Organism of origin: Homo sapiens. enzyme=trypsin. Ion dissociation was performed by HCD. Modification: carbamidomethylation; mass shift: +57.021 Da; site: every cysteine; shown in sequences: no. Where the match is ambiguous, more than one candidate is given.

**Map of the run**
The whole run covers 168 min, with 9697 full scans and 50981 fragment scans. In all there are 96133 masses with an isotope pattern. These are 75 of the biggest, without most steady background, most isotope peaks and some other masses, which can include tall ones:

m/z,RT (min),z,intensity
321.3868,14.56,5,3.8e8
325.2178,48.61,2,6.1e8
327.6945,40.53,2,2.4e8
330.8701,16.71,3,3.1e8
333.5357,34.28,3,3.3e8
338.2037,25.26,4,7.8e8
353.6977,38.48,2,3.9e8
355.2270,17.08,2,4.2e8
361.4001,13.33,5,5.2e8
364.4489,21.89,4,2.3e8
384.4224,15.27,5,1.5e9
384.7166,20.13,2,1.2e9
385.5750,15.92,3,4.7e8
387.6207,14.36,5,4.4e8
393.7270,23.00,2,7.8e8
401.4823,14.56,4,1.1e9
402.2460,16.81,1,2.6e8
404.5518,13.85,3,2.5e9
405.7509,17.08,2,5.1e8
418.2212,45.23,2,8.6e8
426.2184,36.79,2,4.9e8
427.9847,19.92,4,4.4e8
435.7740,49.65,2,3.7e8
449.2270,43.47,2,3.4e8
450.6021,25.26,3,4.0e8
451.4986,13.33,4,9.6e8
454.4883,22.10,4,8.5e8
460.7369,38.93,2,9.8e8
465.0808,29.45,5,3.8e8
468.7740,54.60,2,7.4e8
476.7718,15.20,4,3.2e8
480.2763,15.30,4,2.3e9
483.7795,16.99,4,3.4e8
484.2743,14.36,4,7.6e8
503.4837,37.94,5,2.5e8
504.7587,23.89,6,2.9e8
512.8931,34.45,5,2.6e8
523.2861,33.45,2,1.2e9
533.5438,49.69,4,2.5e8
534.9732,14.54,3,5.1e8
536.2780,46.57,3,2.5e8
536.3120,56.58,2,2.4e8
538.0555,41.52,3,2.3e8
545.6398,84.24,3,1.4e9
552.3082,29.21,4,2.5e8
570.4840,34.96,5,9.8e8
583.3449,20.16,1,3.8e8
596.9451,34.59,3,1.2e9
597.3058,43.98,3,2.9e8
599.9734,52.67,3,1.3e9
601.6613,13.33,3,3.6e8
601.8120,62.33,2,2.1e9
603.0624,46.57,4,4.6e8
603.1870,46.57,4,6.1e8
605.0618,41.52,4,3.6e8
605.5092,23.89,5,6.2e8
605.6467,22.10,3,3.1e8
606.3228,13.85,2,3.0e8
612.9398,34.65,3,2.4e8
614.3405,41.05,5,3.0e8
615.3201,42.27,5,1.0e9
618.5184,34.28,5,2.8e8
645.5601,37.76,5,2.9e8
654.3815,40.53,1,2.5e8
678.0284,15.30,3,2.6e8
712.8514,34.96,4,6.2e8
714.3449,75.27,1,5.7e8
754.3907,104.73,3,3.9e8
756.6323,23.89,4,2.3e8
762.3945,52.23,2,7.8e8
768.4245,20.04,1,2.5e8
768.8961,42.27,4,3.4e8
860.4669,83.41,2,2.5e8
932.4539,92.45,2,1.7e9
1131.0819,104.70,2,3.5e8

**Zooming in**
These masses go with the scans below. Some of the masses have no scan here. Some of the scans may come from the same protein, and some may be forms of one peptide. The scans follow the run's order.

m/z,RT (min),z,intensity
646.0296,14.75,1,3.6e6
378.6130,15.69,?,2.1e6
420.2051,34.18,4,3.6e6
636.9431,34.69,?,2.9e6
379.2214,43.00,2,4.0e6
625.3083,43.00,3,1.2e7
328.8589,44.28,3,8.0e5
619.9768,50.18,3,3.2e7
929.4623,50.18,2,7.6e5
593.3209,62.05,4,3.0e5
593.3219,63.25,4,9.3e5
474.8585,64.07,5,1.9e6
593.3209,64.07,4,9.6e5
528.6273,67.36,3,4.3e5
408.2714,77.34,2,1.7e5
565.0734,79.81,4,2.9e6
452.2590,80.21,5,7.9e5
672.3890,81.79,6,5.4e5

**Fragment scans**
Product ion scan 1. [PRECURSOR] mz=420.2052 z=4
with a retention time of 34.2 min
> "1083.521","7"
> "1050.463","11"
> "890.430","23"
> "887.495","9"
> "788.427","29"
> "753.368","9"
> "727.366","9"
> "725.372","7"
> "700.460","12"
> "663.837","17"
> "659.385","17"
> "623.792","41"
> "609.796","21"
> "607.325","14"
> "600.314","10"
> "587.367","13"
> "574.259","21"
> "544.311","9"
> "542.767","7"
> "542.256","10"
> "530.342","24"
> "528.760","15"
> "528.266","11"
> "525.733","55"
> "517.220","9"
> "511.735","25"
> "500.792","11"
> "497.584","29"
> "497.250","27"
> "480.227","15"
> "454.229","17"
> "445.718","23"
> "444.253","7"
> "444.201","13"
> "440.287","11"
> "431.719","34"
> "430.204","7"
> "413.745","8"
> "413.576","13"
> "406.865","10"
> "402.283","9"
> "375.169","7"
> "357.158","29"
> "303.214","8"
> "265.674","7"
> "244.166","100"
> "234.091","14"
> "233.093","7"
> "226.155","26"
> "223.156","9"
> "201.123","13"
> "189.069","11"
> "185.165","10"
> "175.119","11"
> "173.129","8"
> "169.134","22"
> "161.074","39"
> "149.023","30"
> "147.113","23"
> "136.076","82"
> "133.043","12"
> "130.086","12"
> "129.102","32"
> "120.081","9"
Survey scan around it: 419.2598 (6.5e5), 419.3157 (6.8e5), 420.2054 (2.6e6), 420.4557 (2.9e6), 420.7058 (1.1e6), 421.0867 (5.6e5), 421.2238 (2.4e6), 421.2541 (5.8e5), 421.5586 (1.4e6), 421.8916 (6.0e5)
Interpretation: GMYNQR[Dimethyl]YHCPVPK
Est. probability: 0.80
Competing matches: other 0.20
From: Double-stranded RNA-binding protein Staufen homolog 2 (STAU2, Q9NUL3), if the peptide is right
Annotation:
244.166,y2
136.076,Imm-Y
161.074,a2
129.102,y1-H2O
497.584,y11^3 M+1
357.158,internal-CPV
497.250,y11^3
226.155,y2-H2O
147.113,y1
663.837,y10^2
130.086,y1-NH3
133.043,Imm-C(cam)
440.287,y4
189.069,b2
600.314,y5

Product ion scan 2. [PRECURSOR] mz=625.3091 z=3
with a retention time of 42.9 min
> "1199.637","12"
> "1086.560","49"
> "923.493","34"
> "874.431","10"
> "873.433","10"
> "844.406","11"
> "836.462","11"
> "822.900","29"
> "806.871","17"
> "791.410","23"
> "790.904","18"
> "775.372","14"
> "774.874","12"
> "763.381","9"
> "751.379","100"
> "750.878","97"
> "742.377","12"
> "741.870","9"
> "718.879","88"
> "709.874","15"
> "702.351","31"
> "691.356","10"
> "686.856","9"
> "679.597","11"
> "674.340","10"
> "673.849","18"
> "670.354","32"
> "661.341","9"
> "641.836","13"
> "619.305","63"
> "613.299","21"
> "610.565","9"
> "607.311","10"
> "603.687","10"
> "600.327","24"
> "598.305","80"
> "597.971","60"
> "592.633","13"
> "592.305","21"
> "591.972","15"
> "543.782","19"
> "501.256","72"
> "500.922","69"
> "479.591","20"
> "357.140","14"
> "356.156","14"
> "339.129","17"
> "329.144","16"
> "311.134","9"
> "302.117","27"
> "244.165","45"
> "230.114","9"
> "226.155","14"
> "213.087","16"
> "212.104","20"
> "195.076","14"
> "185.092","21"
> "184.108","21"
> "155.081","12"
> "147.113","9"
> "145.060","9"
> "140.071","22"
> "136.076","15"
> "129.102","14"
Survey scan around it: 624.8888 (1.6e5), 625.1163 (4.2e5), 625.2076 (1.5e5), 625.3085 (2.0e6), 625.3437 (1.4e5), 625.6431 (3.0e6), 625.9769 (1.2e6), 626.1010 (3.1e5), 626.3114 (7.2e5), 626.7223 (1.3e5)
Interpretation: QTGSPGM[Oxidation]IYSTR[Dimethyl]YGSPK
Est. probability: 0.85
Competing matches: other 0.15
From: Voltage-gated potassium channel subunit beta-2 (KCNAB2, Q13303)
Annotation:
751.379,y13^2 M+1
750.878,y13^2
718.879,y13-CH4SO^2
619.305,prec-H2O^3
1086.560,y9
244.165,y2
923.493,y8
670.354,y12-CH4SO^2
702.351,y12^2
822.900,y15^2
302.117,internal-PGM[Oxidation]
600.327,y10^2
791.410,y15-CH4SO^2 M+1
212.104,b2-H2O
543.782,y9^2
790.904,y15-CH4SO^2
673.849,y11^2
806.871,b15-H2O^2
213.087,b2-NH3
136.076,Imm-Y
357.140,b4-NH3
129.102,y1-H2O
226.155,y2-H2O
356.156,b4-H2O
1199.637,y10
742.377,y13-NH3^2
836.462,y7
873.433,y16^2
147.113,y1
741.870,y13-H2O^2
230.114,b2

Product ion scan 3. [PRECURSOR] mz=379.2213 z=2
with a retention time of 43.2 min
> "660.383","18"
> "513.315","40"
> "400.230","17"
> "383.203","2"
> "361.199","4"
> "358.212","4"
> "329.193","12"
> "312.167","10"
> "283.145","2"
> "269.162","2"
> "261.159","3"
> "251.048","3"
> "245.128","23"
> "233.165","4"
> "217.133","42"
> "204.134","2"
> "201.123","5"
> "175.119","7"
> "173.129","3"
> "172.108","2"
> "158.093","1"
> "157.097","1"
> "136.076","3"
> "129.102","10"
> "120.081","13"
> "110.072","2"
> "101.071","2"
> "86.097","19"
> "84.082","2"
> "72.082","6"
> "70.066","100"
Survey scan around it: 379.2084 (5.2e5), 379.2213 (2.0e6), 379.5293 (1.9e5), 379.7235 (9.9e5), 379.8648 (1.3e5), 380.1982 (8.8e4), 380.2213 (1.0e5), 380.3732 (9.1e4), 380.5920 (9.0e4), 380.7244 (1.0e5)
Interpretation: PFLAPGR
Est. probability: 0.80
Competing matches: other 0.20
Annotation:
70.066,Imm-P
217.133,a2
513.315,y5
245.128,b2
86.097,Imm-L/I
660.383,y6
400.230,y4
120.081,Imm-F
329.193,y3
312.167,y3-NH3
175.119,y1
358.212,b3
233.165,internal-FL-CO
261.159,internal-FL
383.203,y4-NH3
158.093,y1-NH3

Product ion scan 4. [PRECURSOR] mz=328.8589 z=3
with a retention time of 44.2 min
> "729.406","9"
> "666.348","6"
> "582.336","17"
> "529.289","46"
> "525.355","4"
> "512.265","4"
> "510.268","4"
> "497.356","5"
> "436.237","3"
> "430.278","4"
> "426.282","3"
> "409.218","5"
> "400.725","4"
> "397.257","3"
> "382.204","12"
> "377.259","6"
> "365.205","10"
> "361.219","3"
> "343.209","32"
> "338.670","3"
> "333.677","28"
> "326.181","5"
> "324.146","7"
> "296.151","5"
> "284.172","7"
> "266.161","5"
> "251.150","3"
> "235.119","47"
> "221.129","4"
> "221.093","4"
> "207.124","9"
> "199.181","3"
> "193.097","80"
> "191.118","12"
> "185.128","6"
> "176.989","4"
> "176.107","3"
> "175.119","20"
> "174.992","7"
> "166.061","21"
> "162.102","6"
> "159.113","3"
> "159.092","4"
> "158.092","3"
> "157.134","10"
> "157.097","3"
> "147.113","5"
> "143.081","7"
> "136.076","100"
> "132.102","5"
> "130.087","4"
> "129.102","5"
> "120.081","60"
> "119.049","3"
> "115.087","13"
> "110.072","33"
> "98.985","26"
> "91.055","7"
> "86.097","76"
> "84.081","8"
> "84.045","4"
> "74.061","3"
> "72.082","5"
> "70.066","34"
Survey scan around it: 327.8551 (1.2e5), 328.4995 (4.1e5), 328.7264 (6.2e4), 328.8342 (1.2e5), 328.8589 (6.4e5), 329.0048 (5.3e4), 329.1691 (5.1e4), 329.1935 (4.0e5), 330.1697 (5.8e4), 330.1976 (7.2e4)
Interpretation: LAAFGQLHK
Est. probability: 0.99
From: Interleukin enhancer-binding factor 3 (ILF3, Q12906)
Annotation:
86.097,Imm-L/I
120.081,Imm-F
110.072,Imm-H
582.336,y5
157.134,a2
365.205,y6^2
729.406,y6
84.081,Imm-K-NH3
284.172,y2
185.128,b2
147.113,y1
266.161,y2-H2O
129.102,y1-H2O
130.087,y1-NH3
400.725,y7^2
84.045,Imm-Q-NH3
74.061,y1^2
397.257,y3

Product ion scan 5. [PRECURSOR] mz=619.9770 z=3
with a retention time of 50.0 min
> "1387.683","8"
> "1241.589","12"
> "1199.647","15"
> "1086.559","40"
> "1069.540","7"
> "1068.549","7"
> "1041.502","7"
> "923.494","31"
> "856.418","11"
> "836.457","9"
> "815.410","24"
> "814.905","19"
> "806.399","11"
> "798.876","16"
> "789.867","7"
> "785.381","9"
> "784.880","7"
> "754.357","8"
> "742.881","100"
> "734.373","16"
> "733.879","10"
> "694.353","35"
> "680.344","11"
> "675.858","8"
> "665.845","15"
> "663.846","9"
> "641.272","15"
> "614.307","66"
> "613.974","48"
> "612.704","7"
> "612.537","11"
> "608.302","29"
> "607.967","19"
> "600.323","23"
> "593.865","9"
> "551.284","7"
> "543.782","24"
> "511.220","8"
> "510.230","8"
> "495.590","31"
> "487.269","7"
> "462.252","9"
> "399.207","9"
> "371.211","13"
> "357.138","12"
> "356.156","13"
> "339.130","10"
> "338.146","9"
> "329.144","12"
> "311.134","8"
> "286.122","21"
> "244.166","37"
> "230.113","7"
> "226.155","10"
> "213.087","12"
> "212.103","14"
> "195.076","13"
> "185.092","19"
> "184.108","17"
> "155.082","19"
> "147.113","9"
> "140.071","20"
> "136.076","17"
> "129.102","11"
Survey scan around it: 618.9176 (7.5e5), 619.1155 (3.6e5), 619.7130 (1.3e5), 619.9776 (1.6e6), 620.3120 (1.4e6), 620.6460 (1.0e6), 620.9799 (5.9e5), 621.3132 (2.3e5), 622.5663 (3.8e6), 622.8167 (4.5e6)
Relative to scan 2, this peptide measures about 16.00 Da lighter. Shared peaks include scan 2's y1, y2, y7, y8, y9, y9^2, y10 and y10^2. Moved by the same mass, divided by the ion's charge: scan 2's y11^2 to 665.845, y12^2 to 694.353, y13^2 to 742.881, y15^2 to 814.905.
Interpretation: QTGSPGMIYSTR[Dimethyl]YGSPK
Est. probability: 0.85
Competing matches: other 0.15
From: Voltage-gated potassium channel subunit beta-2 (KCNAB2, Q13303)
Annotation:
742.881,y13^2
614.307,prec-NH3^3
613.974,prec-H2O^3
1086.559,y9
244.166,y2
694.353,y12^2
923.494,y8
543.782,y9^2
815.410,y15^2 M+1
600.323,y10^2
286.122,internal-PGM
185.092,internal-SP
814.905,y15^2
155.082,internal-PG
136.076,Imm-Y
798.876,b15-H2O^2
734.373,y13-NH3^2
665.845,y11^2
1199.647,y10
641.272,b7-H2O
212.103,b2-H2O
356.156,b4-H2O
357.138,b4-NH3
213.087,b2-NH3
806.399,y15-NH3^2
856.418,b16^2
129.102,y1-H2O
226.155,y2-H2O
733.879,y13-H2O^2
836.457,y7
147.113,y1
399.207,internal-PGMI
462.252,y8^2
510.230,b6-H2O
511.220,b6-NH3
754.357,b8-H2O
230.113,b2
1069.540,y9-NH3
1068.549,y9-H2O
551.284,y5

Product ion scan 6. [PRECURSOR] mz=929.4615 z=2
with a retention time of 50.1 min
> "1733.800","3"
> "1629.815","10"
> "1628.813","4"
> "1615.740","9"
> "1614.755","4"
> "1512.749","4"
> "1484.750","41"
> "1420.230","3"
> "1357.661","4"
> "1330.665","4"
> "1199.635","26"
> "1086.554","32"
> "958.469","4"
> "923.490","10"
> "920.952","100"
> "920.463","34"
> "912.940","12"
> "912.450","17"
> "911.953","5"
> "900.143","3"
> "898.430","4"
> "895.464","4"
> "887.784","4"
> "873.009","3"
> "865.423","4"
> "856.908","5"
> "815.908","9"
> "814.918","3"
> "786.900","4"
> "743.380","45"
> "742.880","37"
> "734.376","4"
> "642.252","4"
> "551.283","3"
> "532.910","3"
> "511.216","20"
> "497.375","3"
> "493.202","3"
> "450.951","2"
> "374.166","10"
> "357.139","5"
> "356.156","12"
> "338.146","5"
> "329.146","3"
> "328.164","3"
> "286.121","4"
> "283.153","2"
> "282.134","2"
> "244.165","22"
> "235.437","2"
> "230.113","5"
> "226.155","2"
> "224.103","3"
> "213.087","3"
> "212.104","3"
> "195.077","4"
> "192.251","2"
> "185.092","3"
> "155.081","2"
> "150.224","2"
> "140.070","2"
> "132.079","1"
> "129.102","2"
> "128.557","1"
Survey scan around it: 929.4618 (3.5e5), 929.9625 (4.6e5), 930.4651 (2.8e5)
The same neutral mass as scan 5, at another charge and at about the same time. The peaks in common include scan 5's b2, y2, y5, y8, y9, y10, y13^2 and y15^2.
Interpretation: QTGSPGMIYSTR[Dimethyl]YGSPK
Est. probability: 0.85
Competing matches: other 0.15
From: Voltage-gated potassium channel subunit beta-2 (KCNAB2, Q13303)
Annotation:
920.952,prec-NH3^2
743.380,y13^2 M+1
1484.750,y13
742.880,y13^2
920.463,prec-H2O^2
1086.554,y9
1199.635,y10
244.165,y2
511.216,b6-NH3
356.156,b4-H2O
923.490,y8
374.166,b4
230.113,b2
856.908,y16-NH3^2
357.139,b4-NH3
1614.755,b15
734.376,y13-NH3^2
286.121,internal-PGM
642.252,b7-NH3
1330.665,y11
1628.813,y15
865.423,y16^2
814.918,y15^2
212.104,b2-H2O
551.283,y5
185.092,internal-SP
213.087,b2-NH3
226.155,y2-H2O
129.102,y1-H2O
155.081,internal-PG

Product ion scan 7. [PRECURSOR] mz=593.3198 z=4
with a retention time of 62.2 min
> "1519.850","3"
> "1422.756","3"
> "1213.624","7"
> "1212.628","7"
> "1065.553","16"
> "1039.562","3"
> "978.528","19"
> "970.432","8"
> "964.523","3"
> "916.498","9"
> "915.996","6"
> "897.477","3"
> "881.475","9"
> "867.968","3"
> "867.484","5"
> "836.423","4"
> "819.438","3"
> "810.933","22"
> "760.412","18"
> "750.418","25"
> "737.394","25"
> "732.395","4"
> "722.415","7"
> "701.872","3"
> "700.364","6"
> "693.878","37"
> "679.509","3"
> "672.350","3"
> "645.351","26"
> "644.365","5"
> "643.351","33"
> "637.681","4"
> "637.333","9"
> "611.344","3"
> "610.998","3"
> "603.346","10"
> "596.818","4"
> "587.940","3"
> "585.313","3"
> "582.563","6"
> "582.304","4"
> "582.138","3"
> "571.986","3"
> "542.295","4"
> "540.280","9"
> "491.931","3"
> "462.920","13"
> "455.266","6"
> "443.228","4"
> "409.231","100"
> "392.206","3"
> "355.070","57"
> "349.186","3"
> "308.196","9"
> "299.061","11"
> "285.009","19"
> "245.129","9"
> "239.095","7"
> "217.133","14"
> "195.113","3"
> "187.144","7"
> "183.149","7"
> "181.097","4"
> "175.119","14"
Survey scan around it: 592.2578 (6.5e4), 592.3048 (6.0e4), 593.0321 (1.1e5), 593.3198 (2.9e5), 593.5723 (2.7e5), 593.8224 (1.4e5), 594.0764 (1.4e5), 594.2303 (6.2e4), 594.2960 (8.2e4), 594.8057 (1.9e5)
Interpretation: FPPTPPLFSPPPR[Dimethyl]HHLDPHR
Est. probability: 0.85
Competing matches: other 0.15
From: BCL11 transcription factor A (BCL11A, Q9H165)
Annotation:
409.231,y3
693.878,y11^2
643.351,y16^3
645.351,y10^2
750.418,b7
737.394,y12^2
810.933,y13^2
217.133,a2
175.119,y1
462.920,y11^3
603.346,internal-PPTPPL
308.196,internal-PPL
245.129,b2
540.280,b5
916.498,y15^2 M+1
637.333,b6
455.266,internal-PPLF
915.996,y15^2
542.295,internal-PPLFS
443.228,b4
964.523,y16^2
897.477,b8
610.998,y15^3
491.931,y12^3
392.206,y3-NH3
195.113,internal-PP

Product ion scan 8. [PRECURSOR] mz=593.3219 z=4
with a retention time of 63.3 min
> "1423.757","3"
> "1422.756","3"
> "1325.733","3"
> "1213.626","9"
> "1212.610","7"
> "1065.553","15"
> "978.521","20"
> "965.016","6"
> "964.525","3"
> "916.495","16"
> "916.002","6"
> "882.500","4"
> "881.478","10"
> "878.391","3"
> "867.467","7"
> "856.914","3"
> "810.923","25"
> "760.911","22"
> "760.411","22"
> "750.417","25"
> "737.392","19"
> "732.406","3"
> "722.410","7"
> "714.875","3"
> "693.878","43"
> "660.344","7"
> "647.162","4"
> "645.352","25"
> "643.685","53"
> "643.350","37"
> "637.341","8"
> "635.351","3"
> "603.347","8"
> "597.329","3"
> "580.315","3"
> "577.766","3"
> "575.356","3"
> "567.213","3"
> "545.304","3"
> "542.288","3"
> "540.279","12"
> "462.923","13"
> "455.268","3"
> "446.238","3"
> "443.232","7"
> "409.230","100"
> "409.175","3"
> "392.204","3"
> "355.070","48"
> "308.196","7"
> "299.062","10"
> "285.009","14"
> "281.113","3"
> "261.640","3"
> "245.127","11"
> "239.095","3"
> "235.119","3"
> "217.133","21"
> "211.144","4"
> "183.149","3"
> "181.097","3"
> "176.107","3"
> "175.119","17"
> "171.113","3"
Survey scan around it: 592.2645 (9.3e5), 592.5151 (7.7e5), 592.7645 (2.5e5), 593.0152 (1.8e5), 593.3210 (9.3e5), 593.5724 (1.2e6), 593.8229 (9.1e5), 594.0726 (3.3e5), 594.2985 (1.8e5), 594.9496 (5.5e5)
The same precursor as scan 7. Recurring here: that scan's y10^2, y11^2, y11^3, y12^2, y13^2, y15^2, y16^2 and y16^3.
Interpretation: FPPTPPLFSPPPR[Dimethyl]HHLDPHR
Est. probability: 0.85
Competing matches: other 0.15
From: BCL11 transcription factor A (BCL11A, Q9H165)
Annotation:
409.230,y3
643.685,y16^3 M+1
693.878,y11^2
643.350,y16^3
645.352,y10^2
810.923,y13^2
750.417,b7
217.133,a2
737.392,y12^2
175.119,y1
462.923,y11^3
540.279,b5
245.127,b2
637.341,b6
603.347,internal-PPTPPL
867.467,b15^2
443.232,b4
308.196,internal-PPL
916.002,y15^2
211.144,internal-PL
455.268,internal-PPLF
183.149,internal-PL-CO
732.406,b7-H2O
392.204,y3-NH3
235.119,internal-PH
964.525,y16^2

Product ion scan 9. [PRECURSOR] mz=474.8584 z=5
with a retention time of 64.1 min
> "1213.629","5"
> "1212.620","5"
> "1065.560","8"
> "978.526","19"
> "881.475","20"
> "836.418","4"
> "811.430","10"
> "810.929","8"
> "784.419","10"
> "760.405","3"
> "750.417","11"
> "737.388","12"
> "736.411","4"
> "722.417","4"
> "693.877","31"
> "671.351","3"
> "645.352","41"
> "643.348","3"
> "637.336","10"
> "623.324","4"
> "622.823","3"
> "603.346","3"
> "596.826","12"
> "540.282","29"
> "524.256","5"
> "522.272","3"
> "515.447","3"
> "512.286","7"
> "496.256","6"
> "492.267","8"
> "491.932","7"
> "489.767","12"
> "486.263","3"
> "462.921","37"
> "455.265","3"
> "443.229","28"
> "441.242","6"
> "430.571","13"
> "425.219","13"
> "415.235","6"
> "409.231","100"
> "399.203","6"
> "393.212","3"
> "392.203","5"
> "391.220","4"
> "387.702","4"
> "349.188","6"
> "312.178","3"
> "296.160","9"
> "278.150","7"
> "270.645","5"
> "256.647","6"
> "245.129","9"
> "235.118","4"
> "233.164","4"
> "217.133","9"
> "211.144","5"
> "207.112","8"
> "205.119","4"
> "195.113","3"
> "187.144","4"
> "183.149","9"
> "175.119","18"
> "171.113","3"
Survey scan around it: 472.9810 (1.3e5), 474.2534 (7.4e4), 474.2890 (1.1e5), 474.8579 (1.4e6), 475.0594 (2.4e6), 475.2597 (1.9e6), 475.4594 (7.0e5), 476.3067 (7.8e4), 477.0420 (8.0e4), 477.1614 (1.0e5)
The same neutral mass as scan 8, at another charge. The peaks in common include that scan's y1, y3, y10^2, y11^2, y11^3, y12^2, y13^2 and y16^3.
Interpretation: FPPTPPLFSPPPR[Dimethyl]HHLDPHR
Est. probability: 0.85
Competing matches: other 0.15
From: BCL11 transcription factor A (BCL11A, Q9H165)
Annotation:
409.231,y3
645.352,y10^2
462.921,y11^3
693.877,y11^2
540.282,b5
443.229,b4
175.119,y1
425.219,b4-H2O
430.571,y10^3
596.826,y9^2
737.388,y12^2
750.417,b7
637.336,b6
784.419,internal-PR[Dimethyl]HHLD
811.430,y13^2 M+1
217.133,a2
296.160,internal-PPT
183.149,internal-PL-CO
245.129,b2
810.929,y13^2
492.267,y12^3 M+1
491.932,y12^3
512.286,a5
278.150,internal-PPT-H2O
415.235,a4
211.144,internal-PL
392.203,y3-NH3
524.256,y4
387.702,y6^2
391.220,y3-H2O
235.118,internal-PH
205.119,y3^2
455.265,internal-PPLF
603.346,internal-PPTPPL
312.178,y2
195.113,internal-PP
522.272,b5-H2O
393.212,internal-PPTP
643.348,y16^3

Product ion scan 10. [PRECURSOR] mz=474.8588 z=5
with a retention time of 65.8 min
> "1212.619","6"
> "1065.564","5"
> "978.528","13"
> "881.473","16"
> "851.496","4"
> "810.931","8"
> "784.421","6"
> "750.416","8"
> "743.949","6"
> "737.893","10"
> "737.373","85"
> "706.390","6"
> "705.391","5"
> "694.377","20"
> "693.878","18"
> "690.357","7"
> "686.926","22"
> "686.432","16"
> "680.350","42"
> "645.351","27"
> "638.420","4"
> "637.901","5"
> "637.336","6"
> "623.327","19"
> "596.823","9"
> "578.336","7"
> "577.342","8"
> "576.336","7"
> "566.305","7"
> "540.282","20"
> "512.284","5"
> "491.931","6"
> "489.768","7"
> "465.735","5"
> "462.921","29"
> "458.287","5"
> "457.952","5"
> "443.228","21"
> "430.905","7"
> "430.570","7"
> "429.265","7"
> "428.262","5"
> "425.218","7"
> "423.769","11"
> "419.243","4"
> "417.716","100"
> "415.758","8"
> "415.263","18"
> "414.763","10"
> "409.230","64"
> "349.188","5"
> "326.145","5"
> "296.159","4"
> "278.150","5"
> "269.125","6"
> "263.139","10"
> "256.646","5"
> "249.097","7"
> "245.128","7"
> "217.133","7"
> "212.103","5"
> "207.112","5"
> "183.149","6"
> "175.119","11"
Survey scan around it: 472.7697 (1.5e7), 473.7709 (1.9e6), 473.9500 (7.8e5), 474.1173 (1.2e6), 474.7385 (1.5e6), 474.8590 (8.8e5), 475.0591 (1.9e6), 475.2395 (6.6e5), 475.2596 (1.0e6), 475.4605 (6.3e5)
The same neutral mass as scan 8, in a different charge state, but 3 min later. Shared peaks include scan 8's b6, b7, y1, y3, y10^2, y11^2, y11^3 and y13^2.
Interpretation: FPPTPPLFSPPPR[Dimethyl]HHLDPHR
Est. probability: 0.80
Competing matches: other 0.20
From: BCL11 transcription factor A (BCL11A, Q9H165), if the peptide is right
Annotation:
409.230,y3
462.921,y11^3
645.351,y10^2
443.228,b4
540.282,b5
694.377,y11^2 M+1
693.878,y11^2
175.119,y1
596.823,y9^2
750.416,b7
810.931,y13^2
430.905,y10^3 M+1
217.133,a2
430.570,y10^3
425.218,b4-H2O
245.128,b2
784.421,internal-PR[Dimethyl]HHLD
637.336,b6
491.931,y12^3
512.284,a5
278.150,internal-PPT-H2O
296.159,internal-PPT

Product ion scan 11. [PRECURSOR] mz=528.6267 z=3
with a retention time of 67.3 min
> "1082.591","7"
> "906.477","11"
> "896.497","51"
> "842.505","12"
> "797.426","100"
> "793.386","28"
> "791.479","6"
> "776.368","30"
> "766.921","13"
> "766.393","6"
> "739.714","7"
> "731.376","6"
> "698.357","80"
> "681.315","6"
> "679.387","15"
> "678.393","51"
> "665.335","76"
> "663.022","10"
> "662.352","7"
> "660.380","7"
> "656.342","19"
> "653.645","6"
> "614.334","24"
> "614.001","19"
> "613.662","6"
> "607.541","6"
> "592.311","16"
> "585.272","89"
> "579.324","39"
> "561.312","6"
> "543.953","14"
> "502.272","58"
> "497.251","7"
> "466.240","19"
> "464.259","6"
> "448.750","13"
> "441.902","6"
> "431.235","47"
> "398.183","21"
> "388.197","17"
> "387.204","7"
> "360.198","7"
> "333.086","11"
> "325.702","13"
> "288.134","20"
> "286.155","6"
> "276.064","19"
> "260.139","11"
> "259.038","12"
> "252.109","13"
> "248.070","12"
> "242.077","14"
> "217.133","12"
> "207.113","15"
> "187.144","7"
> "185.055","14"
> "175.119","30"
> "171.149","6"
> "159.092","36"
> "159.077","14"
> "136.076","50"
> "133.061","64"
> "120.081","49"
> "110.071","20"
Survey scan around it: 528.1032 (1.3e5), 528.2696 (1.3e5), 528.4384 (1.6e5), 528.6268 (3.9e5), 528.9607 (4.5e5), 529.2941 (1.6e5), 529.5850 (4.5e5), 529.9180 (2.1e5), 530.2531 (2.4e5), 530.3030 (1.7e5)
Interpretation: TLHNLVIQYAAQGR
Est. probability: 0.99
From: Kinesin light chain 4 (KLC4, Q9NSK0)
Annotation:
665.335,y6
502.272,y5
678.393,b6
136.076,Imm-Y
431.235,y4
579.324,b5
776.368,y7-NH3
175.119,y1
793.386,y7
110.071,Imm-H
466.240,b4
906.477,y8
360.198,y3
1082.591,b9
660.380,b6-H2O
187.144,a2
464.259,internal-HNLV
791.479,b7
561.312,b5-H2O
Looks chimeric with: DCGATWVVLGHSER (3+, m/z 529.59): b2 276.064, b3 333.086, y5 585.272, y6 698.357, y7 797.426, y8 896.497

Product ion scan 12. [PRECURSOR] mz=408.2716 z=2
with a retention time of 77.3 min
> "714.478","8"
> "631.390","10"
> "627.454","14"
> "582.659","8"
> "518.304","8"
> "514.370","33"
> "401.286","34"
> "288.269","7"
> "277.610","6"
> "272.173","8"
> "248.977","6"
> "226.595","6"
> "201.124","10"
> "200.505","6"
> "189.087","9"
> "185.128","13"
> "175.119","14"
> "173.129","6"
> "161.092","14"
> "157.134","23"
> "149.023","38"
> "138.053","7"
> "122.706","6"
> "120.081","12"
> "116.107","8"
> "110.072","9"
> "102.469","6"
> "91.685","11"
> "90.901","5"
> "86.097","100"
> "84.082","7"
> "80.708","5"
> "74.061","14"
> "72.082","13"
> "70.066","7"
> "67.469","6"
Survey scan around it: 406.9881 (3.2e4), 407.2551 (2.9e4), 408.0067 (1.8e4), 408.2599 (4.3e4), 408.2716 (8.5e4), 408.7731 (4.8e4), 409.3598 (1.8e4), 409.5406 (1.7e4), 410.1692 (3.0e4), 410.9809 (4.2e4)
Interpretation: TSLLLLR
Est. probability: 0.50
Competing matches: TSLILIR 0.50
The I/L forms fit the peaks equally well.
From: Transmembrane protein 131-like (TMEM131L, A2VDJ0) (or a close relative)
Annotation for the first candidate:
86.097,Imm-L/I
401.286,y3
514.370,y4
627.454,y5
175.119,y1
74.061,a1
161.092,a2
201.124,internal-SL
189.087,b2
173.129,internal-SL-CO

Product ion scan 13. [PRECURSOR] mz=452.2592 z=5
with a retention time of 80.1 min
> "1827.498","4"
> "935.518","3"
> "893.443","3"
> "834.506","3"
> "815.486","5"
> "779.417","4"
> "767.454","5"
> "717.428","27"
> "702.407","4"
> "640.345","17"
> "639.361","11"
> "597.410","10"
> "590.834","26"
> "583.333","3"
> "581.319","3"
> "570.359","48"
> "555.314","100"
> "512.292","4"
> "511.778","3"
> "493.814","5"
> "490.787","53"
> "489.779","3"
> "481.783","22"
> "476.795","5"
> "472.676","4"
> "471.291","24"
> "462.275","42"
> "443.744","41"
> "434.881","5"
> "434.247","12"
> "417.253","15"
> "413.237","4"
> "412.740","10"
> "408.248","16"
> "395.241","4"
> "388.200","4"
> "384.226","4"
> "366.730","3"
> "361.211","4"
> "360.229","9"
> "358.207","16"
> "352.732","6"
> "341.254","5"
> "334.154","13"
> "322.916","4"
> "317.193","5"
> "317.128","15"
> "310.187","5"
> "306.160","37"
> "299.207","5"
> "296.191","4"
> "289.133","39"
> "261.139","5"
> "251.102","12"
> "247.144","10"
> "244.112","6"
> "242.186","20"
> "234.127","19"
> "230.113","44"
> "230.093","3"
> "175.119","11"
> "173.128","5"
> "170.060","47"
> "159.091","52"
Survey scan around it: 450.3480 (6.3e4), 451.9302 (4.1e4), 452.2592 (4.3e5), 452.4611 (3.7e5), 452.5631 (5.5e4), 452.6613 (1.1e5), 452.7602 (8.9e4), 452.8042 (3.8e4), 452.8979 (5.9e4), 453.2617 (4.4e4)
Interpretation: LHR[Dimethyl]SPLTFPAWVR[Dimethyl]PPEAAR
Est. probability: 0.85
Competing matches: other 0.15
From: Probable fibrosin-1 (FBRS, Q9HAH7)
Annotation:
555.314,y9^2
490.787,b8^2
159.091,Imm-W
462.275,y8^2
590.834,y10^2
481.783,b8-H2O^2
640.345,y6
408.248,b7-H2O^2
417.253,b7^2
175.119,y1
639.361,y11^2
412.740,y7^2
317.193,y3
310.187,b5^2
815.486,b7-H2O
366.730,b6^2

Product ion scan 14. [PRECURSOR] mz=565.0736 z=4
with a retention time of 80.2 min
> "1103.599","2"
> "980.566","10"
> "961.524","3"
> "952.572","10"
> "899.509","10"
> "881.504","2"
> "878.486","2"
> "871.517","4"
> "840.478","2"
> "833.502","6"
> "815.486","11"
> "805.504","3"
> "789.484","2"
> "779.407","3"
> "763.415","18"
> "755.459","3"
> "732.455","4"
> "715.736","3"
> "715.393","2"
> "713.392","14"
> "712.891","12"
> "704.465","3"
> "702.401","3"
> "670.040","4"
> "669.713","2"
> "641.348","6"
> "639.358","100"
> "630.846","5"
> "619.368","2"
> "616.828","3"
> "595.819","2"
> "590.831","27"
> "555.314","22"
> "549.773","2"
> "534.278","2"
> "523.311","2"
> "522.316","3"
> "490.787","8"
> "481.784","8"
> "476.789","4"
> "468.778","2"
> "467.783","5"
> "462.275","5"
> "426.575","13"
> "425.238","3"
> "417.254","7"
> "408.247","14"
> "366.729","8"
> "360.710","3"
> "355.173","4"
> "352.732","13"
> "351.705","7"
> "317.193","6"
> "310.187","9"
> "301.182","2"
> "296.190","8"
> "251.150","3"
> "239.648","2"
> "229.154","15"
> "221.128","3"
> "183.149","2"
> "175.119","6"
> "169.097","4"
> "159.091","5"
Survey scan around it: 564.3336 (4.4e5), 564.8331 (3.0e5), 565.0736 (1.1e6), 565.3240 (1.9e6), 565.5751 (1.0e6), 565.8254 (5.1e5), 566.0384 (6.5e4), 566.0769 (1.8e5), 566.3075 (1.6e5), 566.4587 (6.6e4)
Same neutral mass as scan 13, at another charge and at about the same time. Recurring here: scan 13's b7^2, b8^2, y1, y3, y8^2, y9^2, y10^2 and y11^2.
Interpretation: LHR[Dimethyl]SPLTFPAWVR[Dimethyl]PPEAAR
Est. probability: 0.85
Competing matches: other 0.15
From: Probable fibrosin-1 (FBRS, Q9HAH7)
Annotation:
639.358,y11^2
590.831,y10^2
555.314,y9^2
763.415,y13^2
713.392,y12^2 M+1
408.247,b7-H2O^2
426.575,y11^3
712.891,y12^2
815.486,b7-H2O
980.566,b8
952.572,a8
310.187,b5^2
366.729,b6^2
490.787,b8^2
481.784,b8-H2O^2
417.254,b7^2
833.502,b7
317.193,y3
175.119,y1
159.091,Imm-W
630.846,y11-NH3^2
462.275,y8^2
732.455,b6
169.097,internal-PA
355.173,internal-PAW
522.316,b4
805.504,a7
251.150,b2
715.393,y18^3
619.368,b5
301.182,b5-H2O^2
669.713,y17^3

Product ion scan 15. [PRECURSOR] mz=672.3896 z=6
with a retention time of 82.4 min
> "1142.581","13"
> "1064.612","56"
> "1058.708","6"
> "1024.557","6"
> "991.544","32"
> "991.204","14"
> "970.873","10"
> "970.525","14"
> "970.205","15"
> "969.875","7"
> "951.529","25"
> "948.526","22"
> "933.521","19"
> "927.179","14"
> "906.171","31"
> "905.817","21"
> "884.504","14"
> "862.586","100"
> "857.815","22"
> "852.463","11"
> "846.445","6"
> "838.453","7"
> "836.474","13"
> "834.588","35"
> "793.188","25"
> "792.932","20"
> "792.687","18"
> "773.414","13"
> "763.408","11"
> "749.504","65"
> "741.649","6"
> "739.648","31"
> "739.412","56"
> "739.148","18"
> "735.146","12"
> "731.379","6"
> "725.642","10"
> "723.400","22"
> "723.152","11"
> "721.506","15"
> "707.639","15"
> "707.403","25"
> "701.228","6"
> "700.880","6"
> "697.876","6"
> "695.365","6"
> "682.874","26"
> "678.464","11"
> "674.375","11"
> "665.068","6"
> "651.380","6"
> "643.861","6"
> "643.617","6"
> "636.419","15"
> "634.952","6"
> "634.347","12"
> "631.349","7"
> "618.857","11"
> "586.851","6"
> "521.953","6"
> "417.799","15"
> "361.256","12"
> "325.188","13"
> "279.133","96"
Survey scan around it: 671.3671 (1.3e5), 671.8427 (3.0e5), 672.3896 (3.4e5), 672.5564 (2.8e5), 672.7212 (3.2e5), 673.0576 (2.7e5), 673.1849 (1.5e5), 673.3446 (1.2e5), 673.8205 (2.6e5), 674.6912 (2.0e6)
Interpretation: AGPR[Dimethyl]LLLIPVQQGSPTLRPVSNTQLQGHR[Dimethyl]M[Oxidation]VLQPVR
Est. probability: 0.30
Competing matches: other 0.70
From: MAX gene-associated protein (MGA, Q8IWI9), if the peptide is right
Annotation:
862.586,b8
749.504,b7
834.588,a8
991.544,y26^3 M+1
857.815,y22^3
948.526,y25^3
636.419,b6
721.506,a7
991.204,y26^3
325.188,internal-PVQ
674.375,y11-NH3^2
618.857,y10^2
586.851,y10-CH4SO^2
1058.708,b10

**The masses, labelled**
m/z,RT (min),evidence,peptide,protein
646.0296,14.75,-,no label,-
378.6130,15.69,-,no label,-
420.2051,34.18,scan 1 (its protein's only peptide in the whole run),GMYNQR[Dimethyl]YHCPVPK (uncertain),"STAU2, if the peptide is right (rests on one peptide)"
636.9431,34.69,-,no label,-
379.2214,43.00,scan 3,PFLAPGR (uncertain),-
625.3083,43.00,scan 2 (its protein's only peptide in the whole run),QTGSPGM[Oxidation]IYSTR[Dimethyl]YGSPK,KCNAB2 (rests on one peptide)
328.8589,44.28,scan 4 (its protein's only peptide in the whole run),LAAFGQLHK,ILF3 (rests on one peptide)
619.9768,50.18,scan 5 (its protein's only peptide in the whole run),QTGSPGMIYSTR[Dimethyl]YGSPK,KCNAB2 (rests on one peptide)
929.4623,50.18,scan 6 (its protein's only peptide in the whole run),QTGSPGMIYSTR[Dimethyl]YGSPK,KCNAB2 (rests on one peptide)
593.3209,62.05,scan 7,FPPTPPLFSPPPR[Dimethyl]HHLDPHR,BCL11A
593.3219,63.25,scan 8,FPPTPPLFSPPPR[Dimethyl]HHLDPHR,BCL11A
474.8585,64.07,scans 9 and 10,FPPTPPLFSPPPR[Dimethyl]HHLDPHR,BCL11A
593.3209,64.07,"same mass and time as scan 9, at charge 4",FPPTPPLFSPPPR[Dimethyl]HHLDPHR,BCL11A
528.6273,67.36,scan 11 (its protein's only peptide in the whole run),TLHNLVIQYAAQGR,KLC4 (rests on one peptide)
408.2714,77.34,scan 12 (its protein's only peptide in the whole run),TSLLLLR (I or L uncertain),TMEM131L (or a close relative) (rests on one peptide)
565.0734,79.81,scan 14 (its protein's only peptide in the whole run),LHR[Dimethyl]SPLTFPAWVR[Dimethyl]PPEAAR,FBRS (rests on one peptide)
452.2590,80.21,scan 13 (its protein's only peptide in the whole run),LHR[Dimethyl]SPLTFPAWVR[Dimethyl]PPEAAR,FBRS (rests on one peptide)
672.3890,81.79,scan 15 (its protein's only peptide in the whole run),AGPR[Dimethyl]LLLIPVQQGSPTLRPVSNTQLQGHR[Dimethyl]M[Oxidation]VLQPVR (only a guess),"MGA, if the peptide is right (rests on one peptide)"